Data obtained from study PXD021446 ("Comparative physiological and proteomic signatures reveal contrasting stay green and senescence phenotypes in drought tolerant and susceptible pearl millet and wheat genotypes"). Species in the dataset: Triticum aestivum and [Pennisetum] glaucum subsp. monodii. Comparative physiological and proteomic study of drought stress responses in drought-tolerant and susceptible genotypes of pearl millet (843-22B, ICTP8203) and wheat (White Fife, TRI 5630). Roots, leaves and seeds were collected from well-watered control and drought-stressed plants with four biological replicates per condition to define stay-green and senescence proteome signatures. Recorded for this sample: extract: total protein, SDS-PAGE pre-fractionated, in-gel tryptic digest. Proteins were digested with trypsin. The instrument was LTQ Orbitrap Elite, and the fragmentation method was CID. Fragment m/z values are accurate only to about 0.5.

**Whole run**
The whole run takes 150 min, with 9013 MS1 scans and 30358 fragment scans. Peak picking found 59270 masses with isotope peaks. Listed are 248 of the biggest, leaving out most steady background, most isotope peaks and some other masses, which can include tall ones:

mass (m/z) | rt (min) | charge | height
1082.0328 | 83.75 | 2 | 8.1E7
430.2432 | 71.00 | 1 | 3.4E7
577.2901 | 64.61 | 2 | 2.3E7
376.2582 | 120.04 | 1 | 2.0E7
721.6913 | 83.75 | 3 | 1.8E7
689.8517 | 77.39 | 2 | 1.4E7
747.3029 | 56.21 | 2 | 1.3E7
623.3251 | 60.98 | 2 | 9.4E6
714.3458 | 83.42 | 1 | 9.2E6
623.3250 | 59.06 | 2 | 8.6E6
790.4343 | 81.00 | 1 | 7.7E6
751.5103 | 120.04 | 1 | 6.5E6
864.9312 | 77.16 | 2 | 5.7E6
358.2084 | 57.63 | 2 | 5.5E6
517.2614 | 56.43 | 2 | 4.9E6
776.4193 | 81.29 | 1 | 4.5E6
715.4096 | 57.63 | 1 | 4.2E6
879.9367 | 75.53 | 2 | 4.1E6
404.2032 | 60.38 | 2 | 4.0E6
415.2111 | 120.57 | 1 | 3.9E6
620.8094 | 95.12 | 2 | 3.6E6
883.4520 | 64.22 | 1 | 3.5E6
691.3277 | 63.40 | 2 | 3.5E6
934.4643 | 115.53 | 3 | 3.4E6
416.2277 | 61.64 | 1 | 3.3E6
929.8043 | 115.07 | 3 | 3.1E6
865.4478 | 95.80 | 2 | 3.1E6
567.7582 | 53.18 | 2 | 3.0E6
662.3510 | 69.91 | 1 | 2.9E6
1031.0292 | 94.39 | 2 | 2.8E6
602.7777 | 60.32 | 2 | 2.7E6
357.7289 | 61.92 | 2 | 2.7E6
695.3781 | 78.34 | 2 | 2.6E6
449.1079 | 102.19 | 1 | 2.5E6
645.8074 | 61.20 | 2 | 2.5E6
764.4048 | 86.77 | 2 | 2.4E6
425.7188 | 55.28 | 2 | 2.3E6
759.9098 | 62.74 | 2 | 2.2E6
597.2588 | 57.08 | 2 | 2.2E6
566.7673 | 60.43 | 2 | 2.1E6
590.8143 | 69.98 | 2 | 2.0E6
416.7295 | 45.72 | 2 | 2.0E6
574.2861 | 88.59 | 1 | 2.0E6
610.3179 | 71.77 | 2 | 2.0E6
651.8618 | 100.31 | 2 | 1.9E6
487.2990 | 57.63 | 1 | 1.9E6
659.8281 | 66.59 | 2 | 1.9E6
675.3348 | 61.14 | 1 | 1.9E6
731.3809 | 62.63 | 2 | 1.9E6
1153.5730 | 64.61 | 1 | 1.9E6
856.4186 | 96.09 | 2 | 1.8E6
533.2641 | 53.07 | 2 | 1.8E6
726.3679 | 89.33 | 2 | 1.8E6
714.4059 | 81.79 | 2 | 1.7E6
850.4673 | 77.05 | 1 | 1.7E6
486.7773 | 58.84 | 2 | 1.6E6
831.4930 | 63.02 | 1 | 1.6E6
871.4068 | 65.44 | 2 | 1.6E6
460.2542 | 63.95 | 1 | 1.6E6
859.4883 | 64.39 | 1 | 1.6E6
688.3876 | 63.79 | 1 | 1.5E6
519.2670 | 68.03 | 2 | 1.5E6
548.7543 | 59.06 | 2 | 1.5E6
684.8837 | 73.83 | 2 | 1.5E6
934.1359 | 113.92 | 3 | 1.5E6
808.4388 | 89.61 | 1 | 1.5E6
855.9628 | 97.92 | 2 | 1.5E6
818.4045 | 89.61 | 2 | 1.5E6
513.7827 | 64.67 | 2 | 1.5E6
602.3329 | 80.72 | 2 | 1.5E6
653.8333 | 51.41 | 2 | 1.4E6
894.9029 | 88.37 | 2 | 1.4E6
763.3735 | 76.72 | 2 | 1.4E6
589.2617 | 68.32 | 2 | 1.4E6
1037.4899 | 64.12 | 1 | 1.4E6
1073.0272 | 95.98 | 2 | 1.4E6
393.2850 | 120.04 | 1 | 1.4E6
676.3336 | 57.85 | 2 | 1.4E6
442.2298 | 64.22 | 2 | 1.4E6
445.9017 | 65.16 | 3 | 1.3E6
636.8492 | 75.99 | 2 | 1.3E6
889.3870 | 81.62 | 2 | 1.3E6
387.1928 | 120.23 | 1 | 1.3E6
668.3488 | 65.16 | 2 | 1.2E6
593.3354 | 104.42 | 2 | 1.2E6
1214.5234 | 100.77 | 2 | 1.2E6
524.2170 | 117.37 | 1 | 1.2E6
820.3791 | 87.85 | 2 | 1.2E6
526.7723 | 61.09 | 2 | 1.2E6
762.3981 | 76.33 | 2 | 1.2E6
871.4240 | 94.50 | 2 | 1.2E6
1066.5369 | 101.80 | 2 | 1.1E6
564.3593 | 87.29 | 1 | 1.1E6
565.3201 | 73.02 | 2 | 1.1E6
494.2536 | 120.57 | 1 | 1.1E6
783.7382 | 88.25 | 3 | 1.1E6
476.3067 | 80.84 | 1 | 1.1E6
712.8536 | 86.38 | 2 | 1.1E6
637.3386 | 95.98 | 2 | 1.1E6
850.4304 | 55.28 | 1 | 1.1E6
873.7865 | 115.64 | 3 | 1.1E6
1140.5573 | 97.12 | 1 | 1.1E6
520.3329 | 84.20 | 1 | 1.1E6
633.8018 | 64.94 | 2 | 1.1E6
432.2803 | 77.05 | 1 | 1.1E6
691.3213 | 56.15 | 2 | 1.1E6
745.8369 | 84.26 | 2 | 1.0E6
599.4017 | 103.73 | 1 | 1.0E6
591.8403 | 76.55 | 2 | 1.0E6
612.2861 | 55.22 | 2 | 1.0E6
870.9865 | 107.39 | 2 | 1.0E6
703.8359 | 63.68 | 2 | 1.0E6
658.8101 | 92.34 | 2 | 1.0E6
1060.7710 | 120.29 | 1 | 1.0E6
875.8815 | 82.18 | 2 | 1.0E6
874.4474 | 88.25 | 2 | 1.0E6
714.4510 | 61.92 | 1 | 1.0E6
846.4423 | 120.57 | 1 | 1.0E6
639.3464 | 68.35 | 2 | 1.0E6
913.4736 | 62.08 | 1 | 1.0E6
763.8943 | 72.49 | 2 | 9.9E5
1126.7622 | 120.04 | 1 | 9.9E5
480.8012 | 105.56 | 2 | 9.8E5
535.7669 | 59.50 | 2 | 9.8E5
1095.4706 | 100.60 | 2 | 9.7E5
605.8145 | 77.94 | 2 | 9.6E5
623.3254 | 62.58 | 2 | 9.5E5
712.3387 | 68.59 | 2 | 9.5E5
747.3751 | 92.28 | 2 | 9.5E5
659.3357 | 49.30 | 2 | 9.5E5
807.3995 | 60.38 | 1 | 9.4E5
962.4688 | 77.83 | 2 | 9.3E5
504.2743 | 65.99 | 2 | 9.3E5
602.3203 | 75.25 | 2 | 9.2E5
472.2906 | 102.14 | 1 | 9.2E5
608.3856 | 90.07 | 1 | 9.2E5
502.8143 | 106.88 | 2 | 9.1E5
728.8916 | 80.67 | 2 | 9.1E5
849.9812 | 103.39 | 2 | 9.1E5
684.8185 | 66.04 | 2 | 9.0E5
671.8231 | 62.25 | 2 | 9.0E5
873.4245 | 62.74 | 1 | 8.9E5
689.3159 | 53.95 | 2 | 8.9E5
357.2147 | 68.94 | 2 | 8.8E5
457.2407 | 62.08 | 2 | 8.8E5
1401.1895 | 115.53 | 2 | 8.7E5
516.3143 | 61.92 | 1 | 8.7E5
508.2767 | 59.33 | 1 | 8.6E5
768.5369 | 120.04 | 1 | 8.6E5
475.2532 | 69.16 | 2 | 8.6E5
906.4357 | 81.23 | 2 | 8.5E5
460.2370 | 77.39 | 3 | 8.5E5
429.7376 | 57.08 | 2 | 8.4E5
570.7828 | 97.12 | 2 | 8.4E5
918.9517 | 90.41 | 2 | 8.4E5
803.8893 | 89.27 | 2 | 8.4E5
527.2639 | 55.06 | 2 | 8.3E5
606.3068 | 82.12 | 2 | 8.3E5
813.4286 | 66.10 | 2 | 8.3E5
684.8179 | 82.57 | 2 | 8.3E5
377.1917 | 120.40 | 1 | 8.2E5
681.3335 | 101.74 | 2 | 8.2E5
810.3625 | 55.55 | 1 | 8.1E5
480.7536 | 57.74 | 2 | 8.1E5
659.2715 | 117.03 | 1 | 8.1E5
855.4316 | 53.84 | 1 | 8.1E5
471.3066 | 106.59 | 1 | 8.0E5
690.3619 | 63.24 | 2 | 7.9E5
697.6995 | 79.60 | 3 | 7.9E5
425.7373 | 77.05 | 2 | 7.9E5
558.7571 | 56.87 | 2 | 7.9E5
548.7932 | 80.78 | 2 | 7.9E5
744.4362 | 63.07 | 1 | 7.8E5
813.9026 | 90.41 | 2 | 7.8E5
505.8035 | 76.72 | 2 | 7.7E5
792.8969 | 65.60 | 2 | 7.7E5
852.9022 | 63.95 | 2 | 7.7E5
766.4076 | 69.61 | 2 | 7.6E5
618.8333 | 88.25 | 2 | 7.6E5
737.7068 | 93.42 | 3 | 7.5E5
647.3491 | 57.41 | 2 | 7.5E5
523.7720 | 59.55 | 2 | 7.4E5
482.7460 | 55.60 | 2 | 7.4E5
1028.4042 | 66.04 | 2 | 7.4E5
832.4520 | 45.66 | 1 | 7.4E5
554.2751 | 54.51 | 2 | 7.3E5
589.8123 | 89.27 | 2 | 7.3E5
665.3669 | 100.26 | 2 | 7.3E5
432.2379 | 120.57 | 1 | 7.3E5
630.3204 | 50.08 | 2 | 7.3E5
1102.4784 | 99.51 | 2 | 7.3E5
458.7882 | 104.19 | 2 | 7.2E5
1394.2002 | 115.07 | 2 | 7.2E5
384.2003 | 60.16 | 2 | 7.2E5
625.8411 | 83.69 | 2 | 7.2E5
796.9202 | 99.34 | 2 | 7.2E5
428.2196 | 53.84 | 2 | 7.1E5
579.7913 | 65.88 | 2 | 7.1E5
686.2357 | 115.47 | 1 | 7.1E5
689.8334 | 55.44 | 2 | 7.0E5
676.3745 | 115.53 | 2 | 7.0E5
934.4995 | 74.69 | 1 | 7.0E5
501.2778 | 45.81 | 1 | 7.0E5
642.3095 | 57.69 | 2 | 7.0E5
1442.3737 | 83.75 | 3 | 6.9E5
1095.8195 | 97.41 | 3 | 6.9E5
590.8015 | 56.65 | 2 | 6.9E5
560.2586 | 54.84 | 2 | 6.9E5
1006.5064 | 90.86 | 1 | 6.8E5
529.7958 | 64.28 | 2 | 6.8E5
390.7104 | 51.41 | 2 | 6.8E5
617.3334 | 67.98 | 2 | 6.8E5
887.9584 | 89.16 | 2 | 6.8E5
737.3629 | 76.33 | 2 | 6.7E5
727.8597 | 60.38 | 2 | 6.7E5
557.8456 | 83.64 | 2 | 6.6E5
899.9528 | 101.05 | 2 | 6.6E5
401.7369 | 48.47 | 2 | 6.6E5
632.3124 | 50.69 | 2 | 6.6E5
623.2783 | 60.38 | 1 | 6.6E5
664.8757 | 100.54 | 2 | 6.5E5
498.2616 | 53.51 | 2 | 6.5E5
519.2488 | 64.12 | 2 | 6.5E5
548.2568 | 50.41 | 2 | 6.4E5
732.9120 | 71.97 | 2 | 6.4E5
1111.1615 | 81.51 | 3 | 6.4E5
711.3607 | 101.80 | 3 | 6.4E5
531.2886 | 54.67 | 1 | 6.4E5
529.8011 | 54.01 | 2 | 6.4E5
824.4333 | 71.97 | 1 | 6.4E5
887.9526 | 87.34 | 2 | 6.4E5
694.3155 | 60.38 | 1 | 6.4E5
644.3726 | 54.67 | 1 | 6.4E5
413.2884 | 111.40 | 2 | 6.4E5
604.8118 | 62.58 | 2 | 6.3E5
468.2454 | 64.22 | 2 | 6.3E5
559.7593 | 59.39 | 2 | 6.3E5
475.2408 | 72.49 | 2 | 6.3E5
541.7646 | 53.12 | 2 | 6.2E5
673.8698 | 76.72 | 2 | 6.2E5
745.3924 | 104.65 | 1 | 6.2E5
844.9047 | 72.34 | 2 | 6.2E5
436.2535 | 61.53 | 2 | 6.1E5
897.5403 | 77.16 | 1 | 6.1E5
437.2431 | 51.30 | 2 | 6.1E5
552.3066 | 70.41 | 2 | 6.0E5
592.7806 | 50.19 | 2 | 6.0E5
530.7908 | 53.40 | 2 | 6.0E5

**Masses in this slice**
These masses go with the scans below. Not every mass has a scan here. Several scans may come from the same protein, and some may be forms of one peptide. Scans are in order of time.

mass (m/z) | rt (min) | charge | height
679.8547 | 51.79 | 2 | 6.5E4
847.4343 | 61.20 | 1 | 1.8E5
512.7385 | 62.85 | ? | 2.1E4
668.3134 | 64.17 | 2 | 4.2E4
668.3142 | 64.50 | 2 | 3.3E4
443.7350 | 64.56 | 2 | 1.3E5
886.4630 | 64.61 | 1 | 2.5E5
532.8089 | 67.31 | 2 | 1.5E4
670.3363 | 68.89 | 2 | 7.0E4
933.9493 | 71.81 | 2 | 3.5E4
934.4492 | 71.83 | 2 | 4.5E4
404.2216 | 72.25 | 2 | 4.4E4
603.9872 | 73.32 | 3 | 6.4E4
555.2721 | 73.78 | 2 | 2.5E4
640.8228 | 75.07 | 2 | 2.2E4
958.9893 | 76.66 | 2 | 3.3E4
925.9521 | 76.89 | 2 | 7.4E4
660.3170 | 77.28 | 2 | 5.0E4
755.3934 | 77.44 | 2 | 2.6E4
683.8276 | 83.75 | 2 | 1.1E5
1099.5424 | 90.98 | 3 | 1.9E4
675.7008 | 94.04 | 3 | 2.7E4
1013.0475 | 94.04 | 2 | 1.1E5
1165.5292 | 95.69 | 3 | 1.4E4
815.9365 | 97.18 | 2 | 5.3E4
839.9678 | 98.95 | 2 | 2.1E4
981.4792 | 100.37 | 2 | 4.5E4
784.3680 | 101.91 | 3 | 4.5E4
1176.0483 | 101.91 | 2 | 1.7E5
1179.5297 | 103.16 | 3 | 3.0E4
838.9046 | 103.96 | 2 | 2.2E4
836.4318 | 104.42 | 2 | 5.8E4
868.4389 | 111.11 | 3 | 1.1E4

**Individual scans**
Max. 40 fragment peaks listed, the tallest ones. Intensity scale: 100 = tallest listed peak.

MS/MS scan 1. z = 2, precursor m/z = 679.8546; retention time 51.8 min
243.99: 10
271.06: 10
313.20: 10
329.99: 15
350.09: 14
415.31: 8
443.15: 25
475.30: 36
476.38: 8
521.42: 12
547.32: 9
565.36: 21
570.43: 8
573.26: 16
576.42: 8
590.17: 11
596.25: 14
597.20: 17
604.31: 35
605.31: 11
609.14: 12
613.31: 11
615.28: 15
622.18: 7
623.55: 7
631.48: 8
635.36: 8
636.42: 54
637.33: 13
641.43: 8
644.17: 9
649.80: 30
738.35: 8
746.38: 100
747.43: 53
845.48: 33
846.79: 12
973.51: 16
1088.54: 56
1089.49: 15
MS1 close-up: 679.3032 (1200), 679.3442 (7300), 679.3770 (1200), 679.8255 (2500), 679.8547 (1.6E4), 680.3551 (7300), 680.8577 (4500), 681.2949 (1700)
Assignment: VK(carb)DQVAAETAQR (confidence 50%); or (carb)-VKDQVAAETAQR (confidence 40%)
The fragments leave the site open.
Assignments (top candidate): 271.06 b2 | 475.30 y4 | 476.38 y4 M+1 | 596.25 b5-NH3 | 604.31 y5 | 605.31 y5 M+1 | 613.31 b5 | 738.35 b7-NH3 | 746.38 y7 | 747.43 y7 M+1 | 845.48 y8 | 973.51 y9 | 1088.54 y10 | 1089.49 y10 M+1

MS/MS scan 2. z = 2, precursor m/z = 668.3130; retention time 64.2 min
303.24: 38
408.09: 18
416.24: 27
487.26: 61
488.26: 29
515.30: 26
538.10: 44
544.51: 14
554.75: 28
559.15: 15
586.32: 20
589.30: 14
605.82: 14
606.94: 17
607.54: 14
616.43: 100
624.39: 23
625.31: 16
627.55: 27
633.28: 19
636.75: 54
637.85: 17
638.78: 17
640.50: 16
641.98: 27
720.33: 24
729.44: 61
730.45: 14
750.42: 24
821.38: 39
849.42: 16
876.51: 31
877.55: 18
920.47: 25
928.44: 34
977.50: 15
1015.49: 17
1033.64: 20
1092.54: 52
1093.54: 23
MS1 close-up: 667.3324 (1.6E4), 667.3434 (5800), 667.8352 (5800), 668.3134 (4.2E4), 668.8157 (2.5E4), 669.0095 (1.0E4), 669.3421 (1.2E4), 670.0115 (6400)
Assignment: DQDTM(ox)IEAIQR (confidence 99%)
Assignments: 303.24 y2 | 416.24 y3 | 487.26 y4 | 589.30 b5-H2O | 616.43 y5 | 720.33 b6 | 729.44 y6 | 730.45 y6 M+1 | 849.42 b7 | 876.51 y7 | 877.55 y7 M+1 | 920.47 b8 | 977.50 y8 | 1015.49 b9-H2O | 1033.64 b9 | 1092.54 y9 | 1093.54 y9 M+1

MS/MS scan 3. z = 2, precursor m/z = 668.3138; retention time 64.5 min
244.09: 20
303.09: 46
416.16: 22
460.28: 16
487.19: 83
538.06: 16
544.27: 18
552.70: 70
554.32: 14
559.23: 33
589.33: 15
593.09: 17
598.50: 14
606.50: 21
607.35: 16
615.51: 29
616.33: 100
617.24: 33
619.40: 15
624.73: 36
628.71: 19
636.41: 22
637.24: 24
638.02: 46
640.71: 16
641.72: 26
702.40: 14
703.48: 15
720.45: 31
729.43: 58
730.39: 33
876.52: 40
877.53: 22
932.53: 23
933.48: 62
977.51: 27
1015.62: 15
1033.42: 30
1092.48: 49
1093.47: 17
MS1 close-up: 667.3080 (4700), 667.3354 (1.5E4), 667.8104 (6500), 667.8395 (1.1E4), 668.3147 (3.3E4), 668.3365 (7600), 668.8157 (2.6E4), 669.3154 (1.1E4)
Same precursor as scan 2 and at about the same time. The peaks in common include scan 2's y2, y3, y4, y5, y6, y7, y8 and y9.
Assignment: DQDTM(ox)IEAIQR (confidence 99%)
Assignments: 244.09 b2 | 303.09 y2 | 416.16 y3 | 460.28 b4 | 487.19 y4 | 616.33 y5 | 617.24 y5 M+1 | 729.43 y6 | 730.39 y6 M+1 | 876.52 y7 | 877.53 y7 M+1 | 977.51 y8 | 1033.42 b9 | 1092.48 y9 | 1093.47 y9 M+1

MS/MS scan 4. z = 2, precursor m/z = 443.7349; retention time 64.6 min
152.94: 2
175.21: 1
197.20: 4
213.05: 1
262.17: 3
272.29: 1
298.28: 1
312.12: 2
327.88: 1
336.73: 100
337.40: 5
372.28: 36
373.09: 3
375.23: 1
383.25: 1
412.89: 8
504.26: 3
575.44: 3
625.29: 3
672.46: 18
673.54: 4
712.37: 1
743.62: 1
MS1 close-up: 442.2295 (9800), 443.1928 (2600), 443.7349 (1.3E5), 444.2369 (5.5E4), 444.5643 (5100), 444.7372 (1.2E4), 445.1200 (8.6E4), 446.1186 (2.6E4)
Assignment: (ac)-TAPAELSR (confidence 99%)
Assignments: 197.20 b2-H2O | 262.17 y2 | 312.12 b3 | 336.73 y6++ | 372.28 y7++ | 375.23 y3 | 383.25 b4 | 504.26 y4 | 575.44 y5 | 625.29 b6 | 672.46 y6 | 673.54 y6 M+1 | 712.37 b7

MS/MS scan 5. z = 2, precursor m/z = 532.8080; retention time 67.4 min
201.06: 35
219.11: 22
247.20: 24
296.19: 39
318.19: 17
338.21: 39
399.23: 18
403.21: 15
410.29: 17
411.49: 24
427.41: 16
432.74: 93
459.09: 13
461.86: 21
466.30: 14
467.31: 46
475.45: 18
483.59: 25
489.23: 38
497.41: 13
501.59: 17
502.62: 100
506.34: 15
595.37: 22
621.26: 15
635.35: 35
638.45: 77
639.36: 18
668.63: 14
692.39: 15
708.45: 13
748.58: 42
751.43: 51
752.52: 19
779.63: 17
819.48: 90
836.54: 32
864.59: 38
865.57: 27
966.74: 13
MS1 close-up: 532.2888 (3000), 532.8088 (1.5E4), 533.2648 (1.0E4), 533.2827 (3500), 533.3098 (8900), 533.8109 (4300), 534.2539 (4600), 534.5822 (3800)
Assignment: VTLIK(carb)EYR (confidence 90%)
Assignments: 201.06 b2 | 296.19 b3-H2O | 338.21 y2 | 427.41 b4 | 432.74 y6++ | 467.31 y3 | 483.59 y7++ | 638.45 y4 | 639.36 y4 M+1 | 751.43 y5 | 752.52 y5 M+1 | 864.59 y6

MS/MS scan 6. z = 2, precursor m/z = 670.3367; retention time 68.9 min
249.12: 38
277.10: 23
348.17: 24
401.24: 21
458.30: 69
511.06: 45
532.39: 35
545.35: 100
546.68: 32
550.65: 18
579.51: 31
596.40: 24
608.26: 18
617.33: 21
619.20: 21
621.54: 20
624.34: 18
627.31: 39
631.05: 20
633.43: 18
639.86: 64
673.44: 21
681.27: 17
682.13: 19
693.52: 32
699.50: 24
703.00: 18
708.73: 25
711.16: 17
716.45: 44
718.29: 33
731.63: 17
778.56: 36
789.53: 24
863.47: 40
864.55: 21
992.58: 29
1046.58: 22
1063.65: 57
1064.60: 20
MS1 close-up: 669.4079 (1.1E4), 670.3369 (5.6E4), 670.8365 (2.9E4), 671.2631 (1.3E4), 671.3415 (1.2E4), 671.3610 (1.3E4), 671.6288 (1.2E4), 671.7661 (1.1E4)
Assignment: YLAEFK(carb)SGPER (confidence 90%)
Assignments: 249.12 a2 | 277.10 b2 | 348.17 b3 | 401.24 y3 | 458.30 y4 | 532.39 y9++ | 545.35 y5 | 596.40 a5 | 624.34 b5 | 699.50 y6-NH3 | 716.45 y6 | 863.47 y7 | 864.55 y7 M+1 | 992.58 y8 | 1046.58 y9-NH3 | 1063.65 y9 | 1064.60 y9 M+1

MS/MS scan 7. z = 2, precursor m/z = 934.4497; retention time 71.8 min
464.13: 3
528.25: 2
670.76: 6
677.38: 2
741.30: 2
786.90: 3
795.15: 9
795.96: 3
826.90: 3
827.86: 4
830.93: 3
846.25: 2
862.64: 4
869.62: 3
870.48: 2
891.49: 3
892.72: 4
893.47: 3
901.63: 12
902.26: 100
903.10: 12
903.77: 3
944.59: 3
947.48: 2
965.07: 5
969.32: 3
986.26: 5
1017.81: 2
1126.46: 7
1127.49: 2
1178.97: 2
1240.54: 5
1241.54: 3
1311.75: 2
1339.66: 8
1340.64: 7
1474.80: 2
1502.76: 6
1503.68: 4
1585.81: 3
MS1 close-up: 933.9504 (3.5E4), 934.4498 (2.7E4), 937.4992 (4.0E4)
Assignment: (carb)-TAPAELSREENVYM(ox)AK (confidence 40%)
Assignments: 528.25 y4 | 741.30 y6 | 826.90 y14++ | 862.64 y15++ | 869.62 b8

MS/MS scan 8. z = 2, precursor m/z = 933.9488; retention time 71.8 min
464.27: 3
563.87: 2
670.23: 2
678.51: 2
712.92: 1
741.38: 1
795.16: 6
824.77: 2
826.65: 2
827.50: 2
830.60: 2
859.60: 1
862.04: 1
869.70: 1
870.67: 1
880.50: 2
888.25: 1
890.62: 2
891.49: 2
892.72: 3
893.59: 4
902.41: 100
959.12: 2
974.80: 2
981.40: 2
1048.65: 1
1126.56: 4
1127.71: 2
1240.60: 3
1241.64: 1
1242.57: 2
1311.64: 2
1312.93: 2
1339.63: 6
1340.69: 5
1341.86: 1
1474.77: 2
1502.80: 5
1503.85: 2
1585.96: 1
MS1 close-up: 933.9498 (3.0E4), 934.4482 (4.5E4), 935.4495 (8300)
Assignment: (ac)-TAPAELSREENVYM(ox)AK (confidence 90%)
Assignments: 563.87 b10++ | 678.51 y11++ | 741.38 y6 | 981.40 y8-H2O | 1126.56 b10 | 1127.71 b10 M+1 | 1240.60 b11 | 1241.64 b11 M+1 | 1311.64 a12 | 1339.63 b12 | 1340.69 b12 M+1 | 1502.80 b13 | 1503.85 b13 M+1

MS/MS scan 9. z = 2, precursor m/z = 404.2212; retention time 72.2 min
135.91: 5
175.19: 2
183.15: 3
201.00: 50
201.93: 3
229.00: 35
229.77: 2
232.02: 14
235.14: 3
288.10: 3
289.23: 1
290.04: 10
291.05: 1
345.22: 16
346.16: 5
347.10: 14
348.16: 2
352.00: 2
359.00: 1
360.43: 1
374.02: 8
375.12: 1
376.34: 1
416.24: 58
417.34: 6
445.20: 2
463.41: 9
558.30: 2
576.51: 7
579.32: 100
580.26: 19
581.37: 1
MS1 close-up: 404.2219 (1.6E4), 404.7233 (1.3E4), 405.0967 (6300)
Assignment: DLYALGR (confidence 95%)
Assignments: 135.91 Y immonium | 201.00 a2 | 229.00 b2 | 232.02 y2 | 290.04 y5++ | 345.22 y3 | 347.10 y6++ | 374.02 b3-H2O | 375.12 b3-H2O M+1 | 416.24 y4 | 417.34 y4 M+1 | 445.20 b4-H2O | 463.41 b4 | 576.51 b5 | 579.32 y5 | 580.26 y5 M+1

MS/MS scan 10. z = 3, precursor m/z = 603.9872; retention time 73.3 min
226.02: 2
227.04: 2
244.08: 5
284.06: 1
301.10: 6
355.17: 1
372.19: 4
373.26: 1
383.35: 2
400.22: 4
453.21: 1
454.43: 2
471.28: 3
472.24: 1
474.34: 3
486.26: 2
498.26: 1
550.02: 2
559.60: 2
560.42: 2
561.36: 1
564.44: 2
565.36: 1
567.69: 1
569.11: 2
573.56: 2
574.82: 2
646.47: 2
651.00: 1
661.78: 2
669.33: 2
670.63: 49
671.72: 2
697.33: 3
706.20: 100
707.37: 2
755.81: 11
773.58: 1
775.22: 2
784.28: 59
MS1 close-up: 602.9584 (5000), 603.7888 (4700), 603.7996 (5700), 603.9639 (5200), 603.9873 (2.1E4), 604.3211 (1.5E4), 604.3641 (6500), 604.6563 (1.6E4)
Assignment: DQGVAPDRPLDTAVLSR (confidence 99%)
Assignments: 244.08 b2 | 301.10 b3 | 400.22 b4 | 471.28 b5 | 472.24 b5 M+1 | 474.34 y4 | 564.44 y10++ | 670.63 y12++ | 706.20 y13++ | 755.81 y14++ | 784.28 y15++

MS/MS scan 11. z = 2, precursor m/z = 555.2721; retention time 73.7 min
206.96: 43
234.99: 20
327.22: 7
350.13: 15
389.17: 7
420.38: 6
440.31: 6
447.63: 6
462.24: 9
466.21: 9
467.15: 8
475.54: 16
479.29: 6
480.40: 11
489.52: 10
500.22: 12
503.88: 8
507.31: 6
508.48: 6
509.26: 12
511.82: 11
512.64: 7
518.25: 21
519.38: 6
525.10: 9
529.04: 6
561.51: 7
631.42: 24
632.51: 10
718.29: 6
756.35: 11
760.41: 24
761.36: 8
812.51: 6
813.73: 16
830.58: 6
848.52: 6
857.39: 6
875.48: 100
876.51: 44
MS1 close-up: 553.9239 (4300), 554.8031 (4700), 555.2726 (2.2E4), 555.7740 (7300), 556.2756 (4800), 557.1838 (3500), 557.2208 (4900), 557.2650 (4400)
Assignment: SFDEIELEK (confidence 99%)
Assignments: 206.96 a2 | 234.99 b2 | 350.13 b3 | 389.17 y3 | 479.29 b4 | 500.22 y4-H2O | 511.82 y8++ | 518.25 y4 | 519.38 y4 M+1 | 631.42 y5 | 632.51 y5 M+1 | 760.41 y6 | 761.36 y6 M+1 | 857.39 y7-H2O | 875.48 y7 | 876.51 y7 M+1

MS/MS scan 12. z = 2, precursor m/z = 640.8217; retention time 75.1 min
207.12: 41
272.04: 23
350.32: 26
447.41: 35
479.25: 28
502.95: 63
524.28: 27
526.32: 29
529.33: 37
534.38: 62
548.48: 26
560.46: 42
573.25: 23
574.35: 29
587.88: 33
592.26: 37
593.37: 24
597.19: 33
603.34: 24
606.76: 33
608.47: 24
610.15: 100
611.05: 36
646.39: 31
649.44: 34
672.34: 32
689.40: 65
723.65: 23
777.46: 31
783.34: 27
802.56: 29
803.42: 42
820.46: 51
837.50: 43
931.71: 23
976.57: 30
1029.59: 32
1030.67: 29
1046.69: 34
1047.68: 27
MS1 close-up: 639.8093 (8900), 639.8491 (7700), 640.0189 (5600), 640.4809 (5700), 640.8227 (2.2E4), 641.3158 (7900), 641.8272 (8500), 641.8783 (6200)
Against scan 11, this peptide measures about 171.10 Da heavier. The peaks in common include scan 11's b3 and b4. Shifted by that mass: scan 11's y3 to 560.46 (y4 here), y4 to 689.40 (y5 here), y5 to 802.56 (y6 here), y6 to 931.71 (y7 here), y7 to 1046.69 (y8 here).
Assignment: SFDEIELEK(carb)K (confidence 85%); or SFDEIELEKK(carb) (confidence 5%)
The fragments leave the site open.
Assignments (top candidate): 207.12 a2 | 350.32 b3 | 447.41 y3 | 479.25 b4 | 560.46 y4 | 574.35 b5-H2O | 592.26 b5 | 689.40 y5 | 802.56 y6 | 931.71 y7 | 1046.69 y8 | 1047.68 y8 M+1

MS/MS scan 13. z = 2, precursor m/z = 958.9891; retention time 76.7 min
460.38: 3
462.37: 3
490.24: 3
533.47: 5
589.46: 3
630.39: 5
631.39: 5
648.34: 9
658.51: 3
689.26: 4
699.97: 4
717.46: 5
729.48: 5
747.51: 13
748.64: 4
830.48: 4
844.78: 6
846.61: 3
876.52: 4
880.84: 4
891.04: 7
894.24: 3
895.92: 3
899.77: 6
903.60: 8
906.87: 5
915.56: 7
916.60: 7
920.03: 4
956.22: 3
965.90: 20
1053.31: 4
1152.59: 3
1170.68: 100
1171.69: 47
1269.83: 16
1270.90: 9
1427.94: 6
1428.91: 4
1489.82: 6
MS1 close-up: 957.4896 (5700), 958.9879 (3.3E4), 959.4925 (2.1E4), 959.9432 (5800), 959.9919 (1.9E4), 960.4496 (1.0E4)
Assignment: AAVDAGYVPNELQVGQTGK (confidence 90%)
Assignments: 490.24 y5 | 589.46 y6 | 630.39 b7-H2O | 648.34 b7 | 717.46 y7 | 729.48 b8-H2O | 747.51 b8 | 748.64 b8 M+1 | 830.48 y8 | 1152.59 y11-H2O | 1170.68 y11 | 1171.69 y11 M+1 | 1269.83 y12 | 1270.90 y12 M+1 | 1489.82 y14

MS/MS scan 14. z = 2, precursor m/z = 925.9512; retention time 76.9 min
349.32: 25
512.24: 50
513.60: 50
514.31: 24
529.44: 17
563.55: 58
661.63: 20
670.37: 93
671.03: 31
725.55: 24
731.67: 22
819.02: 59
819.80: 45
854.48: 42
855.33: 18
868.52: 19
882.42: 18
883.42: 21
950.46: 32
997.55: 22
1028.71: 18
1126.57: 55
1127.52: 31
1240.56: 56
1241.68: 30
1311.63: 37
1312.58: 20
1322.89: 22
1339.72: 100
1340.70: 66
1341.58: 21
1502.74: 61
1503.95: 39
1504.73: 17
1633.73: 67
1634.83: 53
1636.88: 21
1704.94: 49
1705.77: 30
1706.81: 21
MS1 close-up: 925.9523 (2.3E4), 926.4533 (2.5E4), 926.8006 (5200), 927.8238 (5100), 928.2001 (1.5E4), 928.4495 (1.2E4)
Against scan 8, the neutral mass is about 16.00 Da lighter. The peaks in common include that scan's b10, b11 and b13. Shifted by that mass: that scan's y6 to 725.55.
Assignment: (ac)-TAPAELSREENVYMAK (confidence 99%)
Assignments: 349.32 y3 | 512.24 b5 or y4 | 670.37 y11++ or b12++ | 725.55 y6 | 819.02 y14++ | 854.48 y7 | 855.33 y7 M+1 | 868.52 b8 | 997.55 b9 | 1126.57 b10 | 1127.52 b10 M+1 | 1240.56 b11 | 1241.68 b11 M+1 | 1339.72 y11 | 1340.70 y11 M+1 | 1502.74 b13 | 1633.73 b14 | 1634.83 b14 M+1 | 1636.88 y14 | 1704.94 b15 | 1705.77 b15 M+1

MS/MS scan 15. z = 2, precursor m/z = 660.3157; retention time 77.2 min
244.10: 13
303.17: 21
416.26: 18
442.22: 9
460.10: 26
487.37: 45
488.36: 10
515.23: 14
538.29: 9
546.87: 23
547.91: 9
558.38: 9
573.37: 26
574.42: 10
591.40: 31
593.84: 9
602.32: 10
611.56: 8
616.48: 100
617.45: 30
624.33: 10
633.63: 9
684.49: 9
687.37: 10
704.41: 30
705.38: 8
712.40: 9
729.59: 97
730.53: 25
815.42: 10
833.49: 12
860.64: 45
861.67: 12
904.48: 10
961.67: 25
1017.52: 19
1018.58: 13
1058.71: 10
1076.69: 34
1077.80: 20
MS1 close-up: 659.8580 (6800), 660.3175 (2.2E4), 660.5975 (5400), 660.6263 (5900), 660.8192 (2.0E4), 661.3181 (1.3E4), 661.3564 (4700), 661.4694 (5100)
Relative to scan 2, this peptide measures about 15.99 Da lighter. Shared peaks include that scan's y2, y3, y4, y5 and y6. Shifted by that mass: scan 2's b6 to 704.41, b7 to 833.49, b8 to 904.48, b9 to 1017.52, y7 to 860.64.
Assignment: DQDTMIEAIQR (confidence 99%)
Assignments: 244.10 b2 | 303.17 y2 | 416.26 y3 | 442.22 b4-H2O | 487.37 y4 | 488.36 y4 M+1 | 573.37 b5-H2O | 574.42 b5-H2O M+1 | 591.40 b5 | 616.48 y5 | 617.45 y5 M+1 | 687.37 b6-NH3 | 704.41 b6 | 705.38 b6 M+1 | 729.59 y6 | 730.53 y6 M+1 | 815.42 b7-H2O | 833.49 b7 | 860.64 y7 | 861.67 y7 M+1 | 904.48 b8 | 961.67 y8 | 1017.52 b9 | 1018.58 b9 M+1 | 1076.69 y9 | 1077.80 y9 M+1

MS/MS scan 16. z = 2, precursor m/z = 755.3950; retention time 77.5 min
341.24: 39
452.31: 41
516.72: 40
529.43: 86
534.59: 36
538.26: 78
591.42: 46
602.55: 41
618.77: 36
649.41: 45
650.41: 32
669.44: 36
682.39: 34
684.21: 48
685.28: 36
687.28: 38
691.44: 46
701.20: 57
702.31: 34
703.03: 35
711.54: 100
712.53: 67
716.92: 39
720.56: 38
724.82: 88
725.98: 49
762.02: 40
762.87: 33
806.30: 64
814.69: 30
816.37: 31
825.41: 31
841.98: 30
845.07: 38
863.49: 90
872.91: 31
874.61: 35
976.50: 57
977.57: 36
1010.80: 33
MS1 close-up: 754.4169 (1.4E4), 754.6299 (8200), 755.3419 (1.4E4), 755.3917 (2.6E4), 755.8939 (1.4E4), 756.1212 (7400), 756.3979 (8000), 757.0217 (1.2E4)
Assignment: ITDGFLTSEASAAVK (confidence 50%)
Assignments: 863.49 y9 | 976.50 y10 | 977.57 y10 M+1

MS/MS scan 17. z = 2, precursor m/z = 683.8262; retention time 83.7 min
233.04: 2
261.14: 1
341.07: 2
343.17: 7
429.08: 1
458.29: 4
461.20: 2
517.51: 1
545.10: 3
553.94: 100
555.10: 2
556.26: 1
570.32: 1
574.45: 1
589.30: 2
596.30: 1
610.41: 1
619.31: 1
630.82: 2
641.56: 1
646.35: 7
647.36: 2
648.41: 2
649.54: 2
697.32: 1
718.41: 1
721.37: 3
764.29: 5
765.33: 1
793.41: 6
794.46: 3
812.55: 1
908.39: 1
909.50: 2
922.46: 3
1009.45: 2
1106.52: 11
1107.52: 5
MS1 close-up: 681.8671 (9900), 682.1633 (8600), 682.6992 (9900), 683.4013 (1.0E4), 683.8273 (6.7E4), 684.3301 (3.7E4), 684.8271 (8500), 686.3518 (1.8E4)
Assignment: FLPSEFGMDPAR (confidence 99%)
Assignments: 343.17 y3 | 458.29 y4 | 553.94 y10++ | 589.30 y5 | 646.35 y6 | 647.36 y6 M+1 | 721.37 b6 | 793.41 y7 | 794.46 y7 M+1 | 909.50 b8 | 922.46 y8 | 1106.52 y10 | 1107.52 y10 M+1

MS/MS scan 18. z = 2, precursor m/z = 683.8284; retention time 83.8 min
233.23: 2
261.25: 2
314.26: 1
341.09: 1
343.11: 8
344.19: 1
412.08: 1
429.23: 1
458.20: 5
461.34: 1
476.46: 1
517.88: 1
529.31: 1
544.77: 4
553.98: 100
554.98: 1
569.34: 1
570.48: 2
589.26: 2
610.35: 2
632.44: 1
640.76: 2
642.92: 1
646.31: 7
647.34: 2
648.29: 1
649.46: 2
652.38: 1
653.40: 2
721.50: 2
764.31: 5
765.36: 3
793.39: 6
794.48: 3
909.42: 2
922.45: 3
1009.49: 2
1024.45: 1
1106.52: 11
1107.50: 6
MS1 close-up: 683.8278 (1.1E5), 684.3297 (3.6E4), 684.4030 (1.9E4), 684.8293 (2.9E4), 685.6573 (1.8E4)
Same precursor as scan 17 and at about the same time. Shared peaks include that scan's y3, y4, y5, y6, y7, y8, y10 and y10++.
Assignment: FLPSEFGMDPAR (confidence 99%)
Assignments: 233.23 a2 | 343.11 y3 | 458.20 y4 | 544.77 y10-H2O++ | 553.98 y10++ | 589.26 y5 | 610.35 y11++ | 646.31 y6 | 647.34 y6 M+1 | 793.39 y7 | 794.48 y7 M+1 | 909.42 b8 | 922.45 y8 | 1009.49 y9 | 1024.45 b9 | 1106.52 y10 | 1107.50 y10 M+1

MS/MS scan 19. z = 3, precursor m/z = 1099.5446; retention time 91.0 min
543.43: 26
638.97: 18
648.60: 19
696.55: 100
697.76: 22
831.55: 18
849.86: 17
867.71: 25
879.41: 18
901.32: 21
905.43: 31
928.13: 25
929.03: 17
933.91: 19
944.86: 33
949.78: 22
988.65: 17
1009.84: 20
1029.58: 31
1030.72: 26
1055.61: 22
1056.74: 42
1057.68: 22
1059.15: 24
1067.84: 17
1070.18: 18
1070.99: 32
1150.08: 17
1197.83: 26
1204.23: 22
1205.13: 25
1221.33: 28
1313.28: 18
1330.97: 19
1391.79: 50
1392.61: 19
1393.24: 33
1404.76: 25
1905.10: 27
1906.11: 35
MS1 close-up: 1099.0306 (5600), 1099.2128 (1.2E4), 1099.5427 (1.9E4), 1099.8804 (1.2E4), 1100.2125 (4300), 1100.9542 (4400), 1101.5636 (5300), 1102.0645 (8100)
Assignment: none found

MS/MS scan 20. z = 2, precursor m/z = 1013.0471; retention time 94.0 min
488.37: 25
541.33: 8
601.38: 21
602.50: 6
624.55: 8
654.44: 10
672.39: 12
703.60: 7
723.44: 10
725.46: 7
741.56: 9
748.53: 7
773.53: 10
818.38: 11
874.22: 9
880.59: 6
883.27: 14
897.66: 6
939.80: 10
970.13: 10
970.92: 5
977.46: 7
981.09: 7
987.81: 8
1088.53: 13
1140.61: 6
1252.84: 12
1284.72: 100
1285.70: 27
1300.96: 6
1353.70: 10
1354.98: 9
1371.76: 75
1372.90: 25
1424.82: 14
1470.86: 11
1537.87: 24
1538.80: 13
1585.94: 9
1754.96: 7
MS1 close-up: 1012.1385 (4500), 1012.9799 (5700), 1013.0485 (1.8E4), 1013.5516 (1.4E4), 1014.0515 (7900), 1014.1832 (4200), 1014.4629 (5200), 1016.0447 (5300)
Assignment: AAALLDVSPVTDVTAISEPR (confidence 99%)
Assignments: 488.37 y4 | 601.38 y5 | 602.50 y5 M+1 | 654.44 b7 | 672.39 y6 | 723.44 b8-H2O | 741.56 b8 | 773.53 y7 | 897.66 y17-H2O++ | 977.46 y19++ | 1088.53 y10 | 1252.84 b13 | 1284.72 y12 | 1285.70 y12 M+1 | 1353.70 b14 | 1371.76 y13 | 1372.90 y13 M+1 | 1424.82 b15 | 1470.86 y14 | 1537.87 b16 | 1538.80 b16 M+1 | 1585.94 y15

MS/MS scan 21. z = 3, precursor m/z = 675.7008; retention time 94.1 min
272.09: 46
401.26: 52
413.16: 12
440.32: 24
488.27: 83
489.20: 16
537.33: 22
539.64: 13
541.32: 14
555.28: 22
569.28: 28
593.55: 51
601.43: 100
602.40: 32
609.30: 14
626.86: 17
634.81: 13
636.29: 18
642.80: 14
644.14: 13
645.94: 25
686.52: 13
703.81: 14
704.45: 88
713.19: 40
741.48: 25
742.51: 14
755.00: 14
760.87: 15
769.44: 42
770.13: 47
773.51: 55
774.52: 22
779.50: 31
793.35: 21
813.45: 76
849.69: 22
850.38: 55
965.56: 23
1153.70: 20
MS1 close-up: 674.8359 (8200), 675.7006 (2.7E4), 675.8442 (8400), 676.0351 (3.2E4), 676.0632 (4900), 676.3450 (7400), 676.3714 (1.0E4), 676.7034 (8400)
The same neutral mass as scan 20, in a different charge state and at about the same time. The peaks in common include that scan's b8, y4, y5 and y7.
Assignment: AAALLDVSPVTDVTAISEPR (confidence 99%)
Assignments: 272.09 y2 | 401.26 y3 | 440.32 b5 | 488.27 y4 | 489.20 y4 M+1 | 537.33 b6-H2O | 555.28 b6 | 601.43 y5 | 602.40 y5 M+1 | 626.86 b13++ | 636.29 b7-H2O | 642.80 y12++ | 686.52 y13++ | 713.19 b15++ | 741.48 b8 | 742.51 b8 M+1 | 769.44 b16++ | 773.51 y7 | 774.52 y7 M+1 | 793.35 y15++ | 850.38 y16++ | 1153.70 b12

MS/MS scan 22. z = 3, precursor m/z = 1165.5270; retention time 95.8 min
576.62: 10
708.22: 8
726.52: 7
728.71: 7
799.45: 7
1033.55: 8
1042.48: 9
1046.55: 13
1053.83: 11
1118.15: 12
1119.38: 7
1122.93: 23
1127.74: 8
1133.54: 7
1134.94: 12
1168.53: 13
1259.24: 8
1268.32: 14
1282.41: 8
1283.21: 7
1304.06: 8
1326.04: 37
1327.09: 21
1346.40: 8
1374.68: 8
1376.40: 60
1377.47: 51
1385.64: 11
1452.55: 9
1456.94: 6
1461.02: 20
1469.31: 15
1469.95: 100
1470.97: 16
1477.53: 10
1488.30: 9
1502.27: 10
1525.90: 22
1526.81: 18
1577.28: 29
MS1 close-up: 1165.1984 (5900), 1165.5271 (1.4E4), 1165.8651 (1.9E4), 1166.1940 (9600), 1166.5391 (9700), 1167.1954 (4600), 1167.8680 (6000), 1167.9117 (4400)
Assignment: DNLTLWTSDITEDTAEEEIREAPKN(deam)DSSEGQ (confidence 70%); or DNLTLWTSDITEDTAEEEIREAPKNDSSEGQ(deam) (confidence 15%)
Assignments (top candidate): 726.52 b6-NH3 | 1033.55 y10 | 1046.55 b9 | 1053.83 y19++ | 1118.15 y20++ | 1168.53 y21++ | 1282.41 y23++ | 1326.04 y24++ | 1376.40 y25++ | 1469.95 y26++

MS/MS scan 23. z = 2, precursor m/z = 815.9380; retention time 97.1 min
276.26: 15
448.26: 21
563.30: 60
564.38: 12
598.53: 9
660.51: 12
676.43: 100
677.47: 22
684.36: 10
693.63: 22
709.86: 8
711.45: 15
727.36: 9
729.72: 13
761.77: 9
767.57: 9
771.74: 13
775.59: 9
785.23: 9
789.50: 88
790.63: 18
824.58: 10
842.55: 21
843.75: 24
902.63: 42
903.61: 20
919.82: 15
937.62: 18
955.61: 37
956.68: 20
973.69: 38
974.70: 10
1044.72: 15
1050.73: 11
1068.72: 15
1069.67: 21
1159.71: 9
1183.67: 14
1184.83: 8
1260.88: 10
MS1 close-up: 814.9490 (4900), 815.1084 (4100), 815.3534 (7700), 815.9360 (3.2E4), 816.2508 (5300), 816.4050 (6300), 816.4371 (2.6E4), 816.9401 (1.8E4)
Assignment: GLLSTDAALLLDGDTR (confidence 99%)
Assignments: 276.26 y2 | 448.26 y4 | 563.30 y5 | 564.38 y5 M+1 | 676.43 y6 | 677.47 y6 M+1 | 711.45 b8-H2O | 789.50 y7 | 790.63 y7 M+1 | 824.58 b9-H2O | 842.55 b9 | 902.63 y8 | 903.61 y8 M+1 | 937.62 b10-H2O | 955.61 b10 | 956.68 b10 M+1 | 973.69 y9 | 974.70 y9 M+1 | 1044.72 y10 | 1050.73 b11-H2O | 1068.72 b11 | 1159.71 y11 | 1183.67 b12 | 1184.83 b12 M+1

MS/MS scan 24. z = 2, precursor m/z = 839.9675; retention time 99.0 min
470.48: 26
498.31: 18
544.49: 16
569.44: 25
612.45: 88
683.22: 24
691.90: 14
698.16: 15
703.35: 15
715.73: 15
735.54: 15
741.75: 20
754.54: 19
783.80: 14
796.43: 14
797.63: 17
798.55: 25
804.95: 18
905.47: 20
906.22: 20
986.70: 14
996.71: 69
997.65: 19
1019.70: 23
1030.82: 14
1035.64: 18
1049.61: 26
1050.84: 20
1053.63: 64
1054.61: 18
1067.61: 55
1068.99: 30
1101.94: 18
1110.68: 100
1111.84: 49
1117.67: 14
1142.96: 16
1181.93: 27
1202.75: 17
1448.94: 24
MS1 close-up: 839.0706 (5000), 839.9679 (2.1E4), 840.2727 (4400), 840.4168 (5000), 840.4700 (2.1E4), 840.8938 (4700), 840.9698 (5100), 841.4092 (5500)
Assignment: DAVVLAGGPTWPVALGR (confidence 90%)
Assignments: 498.31 b5 | 569.44 b6 | 612.45 y6 | 798.55 y7 | 996.71 y9 | 997.65 y9 M+1 | 1035.64 y10-H2O | 1049.61 b11-H2O | 1053.63 y10 | 1054.61 y10 M+1 | 1067.61 b11 | 1110.68 y11 | 1111.84 y11 M+1

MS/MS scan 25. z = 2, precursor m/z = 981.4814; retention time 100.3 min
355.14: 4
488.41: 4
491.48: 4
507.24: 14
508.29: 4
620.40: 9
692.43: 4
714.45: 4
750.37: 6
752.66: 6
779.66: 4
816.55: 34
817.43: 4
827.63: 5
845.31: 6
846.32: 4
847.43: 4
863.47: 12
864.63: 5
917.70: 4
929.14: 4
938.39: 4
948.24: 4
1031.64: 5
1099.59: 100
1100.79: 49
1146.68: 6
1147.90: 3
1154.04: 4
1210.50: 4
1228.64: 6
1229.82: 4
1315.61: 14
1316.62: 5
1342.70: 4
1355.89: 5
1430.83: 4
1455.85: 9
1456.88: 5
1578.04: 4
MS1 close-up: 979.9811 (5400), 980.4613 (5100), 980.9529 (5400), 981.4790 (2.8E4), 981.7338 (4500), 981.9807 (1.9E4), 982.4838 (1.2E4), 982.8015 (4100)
Assignment: GVIDFDSEPWPVISDSAK (confidence 90%)
Assignments: 507.24 y5 | 508.29 y5 M+1 | 620.40 y6 | 816.55 y8 | 817.43 y8 M+1 | 845.31 b8-H2O | 846.32 b8-H2O M+1 | 863.47 b8 | 864.63 b8 M+1 | 1099.59 y10 | 1146.68 b10 | 1228.64 y11 | 1229.82 y11 M+1 | 1315.61 y12 | 1316.62 y12 M+1 | 1342.70 b12 | 1430.83 y13 | 1455.85 b13 | 1456.88 b13 M+1

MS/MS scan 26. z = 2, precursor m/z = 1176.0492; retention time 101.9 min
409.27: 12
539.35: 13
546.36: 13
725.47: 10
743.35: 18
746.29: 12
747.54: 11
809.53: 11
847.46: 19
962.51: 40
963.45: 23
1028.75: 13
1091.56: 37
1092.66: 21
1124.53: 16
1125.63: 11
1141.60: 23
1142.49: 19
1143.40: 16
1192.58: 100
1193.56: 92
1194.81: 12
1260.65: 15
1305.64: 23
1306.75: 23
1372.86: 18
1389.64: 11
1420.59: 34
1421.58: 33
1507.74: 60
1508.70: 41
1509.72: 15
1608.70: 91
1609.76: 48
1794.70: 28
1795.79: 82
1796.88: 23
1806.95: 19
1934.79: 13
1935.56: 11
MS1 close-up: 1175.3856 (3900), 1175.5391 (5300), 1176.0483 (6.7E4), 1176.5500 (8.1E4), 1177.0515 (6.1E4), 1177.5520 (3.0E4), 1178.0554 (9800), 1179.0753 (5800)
Assignment: DNLTLWTSDITEDTAEEEIR (confidence 99%)
Assignments: 539.35 b5-H2O | 546.36 y4 | 725.47 b6-H2O | 743.35 b6 | 746.29 y6 | 847.46 y7 | 962.51 y8 | 963.45 y8 M+1 | 1091.56 y9 | 1092.66 y9 M+1 | 1141.60 b10-H2O | 1142.49 b10-H2O M+1 | 1192.58 y10 | 1193.56 y10 M+1 | 1260.65 b11 | 1305.64 y11 | 1306.75 y11 M+1 | 1389.64 b12 | 1420.59 y12 | 1421.58 y12 M+1 | 1507.74 y13 | 1508.70 y13 M+1 | 1608.70 y14 | 1609.76 y14 M+1 | 1794.70 y15 | 1934.79 b17

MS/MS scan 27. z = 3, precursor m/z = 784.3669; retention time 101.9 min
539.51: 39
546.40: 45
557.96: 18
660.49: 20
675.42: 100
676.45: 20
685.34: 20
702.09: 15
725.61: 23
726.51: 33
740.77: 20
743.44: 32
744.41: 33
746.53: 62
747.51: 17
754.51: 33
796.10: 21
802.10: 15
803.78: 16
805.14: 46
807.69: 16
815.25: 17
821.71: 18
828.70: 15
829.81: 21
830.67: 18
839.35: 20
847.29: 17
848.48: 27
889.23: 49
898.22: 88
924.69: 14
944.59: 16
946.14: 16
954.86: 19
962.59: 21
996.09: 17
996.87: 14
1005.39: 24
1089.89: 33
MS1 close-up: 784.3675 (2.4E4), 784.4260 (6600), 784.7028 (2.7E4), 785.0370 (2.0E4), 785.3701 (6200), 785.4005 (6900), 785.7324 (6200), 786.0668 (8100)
Same neutral mass as scan 26, at another charge and at about the same time. Shared peaks include that scan's b6, y4, y6 and y8.
Assignment: DNLTLWTSDITEDTAEEEIR (confidence 99%)
Assignments: 546.40 y4 | 675.42 y5 | 676.45 y5 M+1 | 702.09 y12-H2O++ | 743.44 b6 | 746.53 y6 | 747.51 y6 M+1 | 754.51 y13++ | 796.10 y14-H2O++ | 803.78 b14++ | 805.14 y14++ | 898.22 y15++ | 954.86 y16++ | 962.59 y8 | 1005.39 y17++

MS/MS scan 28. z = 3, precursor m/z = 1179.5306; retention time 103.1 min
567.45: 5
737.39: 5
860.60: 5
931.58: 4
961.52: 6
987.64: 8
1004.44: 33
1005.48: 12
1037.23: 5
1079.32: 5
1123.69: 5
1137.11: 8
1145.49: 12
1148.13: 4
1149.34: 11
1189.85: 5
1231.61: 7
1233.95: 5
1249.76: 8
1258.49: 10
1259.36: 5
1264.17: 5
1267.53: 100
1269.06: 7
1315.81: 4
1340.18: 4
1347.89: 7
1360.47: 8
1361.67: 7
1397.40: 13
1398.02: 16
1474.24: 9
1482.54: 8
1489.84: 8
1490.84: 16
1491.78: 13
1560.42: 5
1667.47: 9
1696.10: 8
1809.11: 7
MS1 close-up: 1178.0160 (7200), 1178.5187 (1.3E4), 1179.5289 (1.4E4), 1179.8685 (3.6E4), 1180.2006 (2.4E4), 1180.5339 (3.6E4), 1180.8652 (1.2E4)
Assignment: DNLTLWTSDITEDTAEEEIREAPK(carb)NDSSEGQ (confidence 35%)
Assignments: 737.39 y13++ | 931.58 b8 | 1004.44 y9 | 1005.48 y9 M+1 | 1189.85 y21++ | 1231.61 b21++ | 1258.49 b22-H2O++ or b22-NH3++ | 1267.53 b22++ | 1315.81 b23++ | 1360.47 y12 | 1398.02 y25++ | 1490.84 y26++ | 1667.47 b29++ | 1696.10 b30++

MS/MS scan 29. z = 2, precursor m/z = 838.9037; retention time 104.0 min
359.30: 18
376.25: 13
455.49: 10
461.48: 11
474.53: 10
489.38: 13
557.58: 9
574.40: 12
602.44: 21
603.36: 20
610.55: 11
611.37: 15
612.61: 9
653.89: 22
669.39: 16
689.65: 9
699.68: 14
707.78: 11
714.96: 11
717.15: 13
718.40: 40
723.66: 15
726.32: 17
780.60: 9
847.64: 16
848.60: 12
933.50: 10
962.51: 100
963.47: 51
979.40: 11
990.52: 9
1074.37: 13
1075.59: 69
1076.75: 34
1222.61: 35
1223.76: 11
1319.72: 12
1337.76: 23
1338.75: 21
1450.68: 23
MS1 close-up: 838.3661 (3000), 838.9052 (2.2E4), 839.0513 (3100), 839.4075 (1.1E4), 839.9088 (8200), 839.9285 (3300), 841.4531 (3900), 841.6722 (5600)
Assignment: LLLDFLDEDEDSPR (confidence 99%)
Assignments: 359.30 y3 | 455.49 b4 | 574.40 a5 | 602.44 b5 | 603.36 y5 | 669.39 y11++ | 718.40 y6 | 962.51 y8 | 963.47 y8 M+1 | 1075.59 y9 | 1076.75 y9 M+1 | 1222.61 y10 | 1223.76 y10 M+1 | 1319.72 y11-H2O | 1337.76 y11 | 1338.75 y11 M+1 | 1450.68 y12

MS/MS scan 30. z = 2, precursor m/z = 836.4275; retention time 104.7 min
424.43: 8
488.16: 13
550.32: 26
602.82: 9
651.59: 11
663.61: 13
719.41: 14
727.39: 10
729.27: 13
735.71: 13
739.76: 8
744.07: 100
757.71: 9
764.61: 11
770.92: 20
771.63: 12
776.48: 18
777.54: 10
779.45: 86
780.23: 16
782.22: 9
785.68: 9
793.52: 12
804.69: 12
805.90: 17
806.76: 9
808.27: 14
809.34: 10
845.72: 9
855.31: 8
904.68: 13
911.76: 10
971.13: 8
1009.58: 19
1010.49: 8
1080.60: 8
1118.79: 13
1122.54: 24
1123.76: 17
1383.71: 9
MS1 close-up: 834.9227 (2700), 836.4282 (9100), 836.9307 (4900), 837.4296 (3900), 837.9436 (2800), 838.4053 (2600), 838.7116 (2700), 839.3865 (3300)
Assignment: none found

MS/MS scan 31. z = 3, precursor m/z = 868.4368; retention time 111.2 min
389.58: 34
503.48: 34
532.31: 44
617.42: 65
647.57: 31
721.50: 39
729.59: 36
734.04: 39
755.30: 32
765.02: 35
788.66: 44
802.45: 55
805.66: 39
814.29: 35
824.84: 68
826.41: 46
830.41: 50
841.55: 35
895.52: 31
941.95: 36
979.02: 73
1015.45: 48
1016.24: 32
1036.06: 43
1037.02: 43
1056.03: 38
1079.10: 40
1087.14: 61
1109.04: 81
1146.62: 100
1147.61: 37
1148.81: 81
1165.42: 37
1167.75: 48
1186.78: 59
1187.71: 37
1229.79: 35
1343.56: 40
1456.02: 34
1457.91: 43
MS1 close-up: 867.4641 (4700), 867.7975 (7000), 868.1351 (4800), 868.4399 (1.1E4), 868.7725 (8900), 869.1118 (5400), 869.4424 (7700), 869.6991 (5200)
Assignment: GVIDFDSEPWPVISDSAK(carb)DLITR (confidence 35%)
Assignments: 389.58 y3 | 532.31 b5 | 617.42 y5 | 729.59 y13++ | 788.66 y6 | 979.02 y17++ | 1146.62 b10 | 1147.61 b10 M+1 | 1148.81 y10 | 1167.75 y20++ | 1457.91 y13

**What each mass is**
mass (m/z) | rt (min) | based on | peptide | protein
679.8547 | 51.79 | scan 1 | VK(carb)DQVAAETAQR (site uncertain) | Uncharacterized protein (A0A9R1KAJ4)
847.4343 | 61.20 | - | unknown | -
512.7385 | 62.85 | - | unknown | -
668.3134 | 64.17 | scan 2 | DQDTM(ox)IEAIQR | Aspergillus nuclease S1 (A0A9R1EZ02)
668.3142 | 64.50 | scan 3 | DQDTM(ox)IEAIQR | Aspergillus nuclease S1 (A0A9R1EZ02)
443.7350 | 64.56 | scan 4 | (ac)-TAPAELSR | 14-3-3 domain-containing protein (A0A096UL77)
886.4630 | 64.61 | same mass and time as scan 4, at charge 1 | (ac)-TAPAELSR | 14-3-3 domain-containing protein (A0A096UL77)
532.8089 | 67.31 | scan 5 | VTLIK(carb)EYR | 14-3-3 domain-containing protein (A0A096UL77)
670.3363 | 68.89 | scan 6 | YLAEFK(carb)SGPER | 14-3-3 domain-containing protein (A0A096UL77)
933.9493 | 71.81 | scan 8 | (ac)-TAPAELSREENVYM(ox)AK | 14-3-3 domain-containing protein (A0A096UL77)
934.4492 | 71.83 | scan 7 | (carb)-TAPAELSREENVYM(ox)AK (only a guess) | 14-3-3 domain-containing protein (A0A096UL77), if the peptide is right
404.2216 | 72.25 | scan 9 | DLYALGR | non-specific serine/threonine protein kinase (A0A3B6CCT4)
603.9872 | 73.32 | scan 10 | DQGVAPDRPLDTAVLSR | non-specific serine/threonine protein kinase (A0A3B6CCT4)
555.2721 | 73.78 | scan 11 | SFDEIELEK | Uncharacterized protein (A0A9R1EQX5)
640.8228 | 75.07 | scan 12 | SFDEIELEK(carb)K (site uncertain) | Uncharacterized protein (A0A9R1EQX5)
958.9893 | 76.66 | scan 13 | AAVDAGYVPNELQVGQTGK | Electron transfer flavoprotein subunit alpha (A0A3B6LW11)
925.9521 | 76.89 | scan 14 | (ac)-TAPAELSREENVYMAK | 14-3-3 domain-containing protein (A0A096UL77)
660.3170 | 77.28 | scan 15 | DQDTMIEAIQR | Aspergillus nuclease S1 (A0A9R1EZ02)
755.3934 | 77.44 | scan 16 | ITDGFLTSEASAAVK (only a guess) | Aspergillus nuclease S1 (A0A9R1EZ02), if the peptide is right
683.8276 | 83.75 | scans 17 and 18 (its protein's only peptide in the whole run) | FLPSEFGMDPAR | NmrA-like domain-containing protein (A0A7H4LBZ2) (rests on one peptide)
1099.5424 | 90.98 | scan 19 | unknown | -
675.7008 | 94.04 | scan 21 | AAALLDVSPVTDVTAISEPR | Electron transfer flavoprotein subunit alpha (A0A3B6LW11)
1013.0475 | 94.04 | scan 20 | AAALLDVSPVTDVTAISEPR | Electron transfer flavoprotein subunit alpha (A0A3B6LW11)
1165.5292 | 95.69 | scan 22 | DNLTLWTSDITEDTAEEEIREAPKN(deam)DSSEGQ (uncertain) | 14-3-3 domain-containing protein (A0A096UL77)
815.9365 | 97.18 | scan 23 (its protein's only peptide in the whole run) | GLLSTDAALLLDGDTR | Peroxidase (A0A9R1EX24) (rests on one peptide)
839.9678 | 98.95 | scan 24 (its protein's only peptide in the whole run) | DAVVLAGGPTWPVALGR | Peroxidase (A0A9R1ETU6) (rests on one peptide)
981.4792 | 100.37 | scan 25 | GVIDFDSEPWPVISDSAK | non-specific serine/threonine protein kinase (A0A3B6CCT4)
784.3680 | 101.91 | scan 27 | DNLTLWTSDITEDTAEEEIR | 14-3-3 domain-containing protein (A0A096UL77)
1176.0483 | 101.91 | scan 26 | DNLTLWTSDITEDTAEEEIR | 14-3-3 domain-containing protein (A0A096UL77)
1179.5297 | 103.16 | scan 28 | DNLTLWTSDITEDTAEEEIREAPK(carb)NDSSEGQ (only a guess) | 14-3-3 domain-containing protein (A0A096UL77), if the peptide is right
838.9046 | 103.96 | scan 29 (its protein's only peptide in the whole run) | LLLDFLDEDEDSPR | PhoD-like phosphatase metallophosphatase domain-containing protein (A0A9R1LBH3) (rests on one peptide)
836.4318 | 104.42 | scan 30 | unknown | -
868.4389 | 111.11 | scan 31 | GVIDFDSEPWPVISDSAK(carb)DLITR (only a guess) | non-specific serine/threonine protein kinase (A0A3B6CCT4), if the peptide is right

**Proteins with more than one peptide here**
- Scans 4, 5, 6, 8, 14, 22, 26 and 27: 6 peptides of 14-3-3 domain-containing protein (LOC123189447, A0A096UL77, Triticum aestivum). These scans cover residues 2-17, 86-93, 138-148 and 233-263 of its 263 residues. Scans 7 and 28 may belong here too.
- Scans 9, 10 and 25: 3 peptides of non-specific serine/threonine protein kinase (LOC123046692, A0A3B6CCT4, Triticum aestivum). These scans cover residues 94-100, 311-328 and 356-372 of its 559 residues. Scan 31 may belong here too.
- Scans 11 and 12: 2 peptides of Uncharacterized protein (CAMPLR22A2D_LOCUS1318, A0A9R1EQX5, Triticum aestivum). These scans cover residues 221-230 of its 274 residues.
- Scans 13, 20 and 21: 2 peptides of Electron transfer flavoprotein subunit alpha (LOC123114166, A0A3B6LW11, Triticum aestivum). These scans cover residues 173-192 and 308-326 of its 392 residues.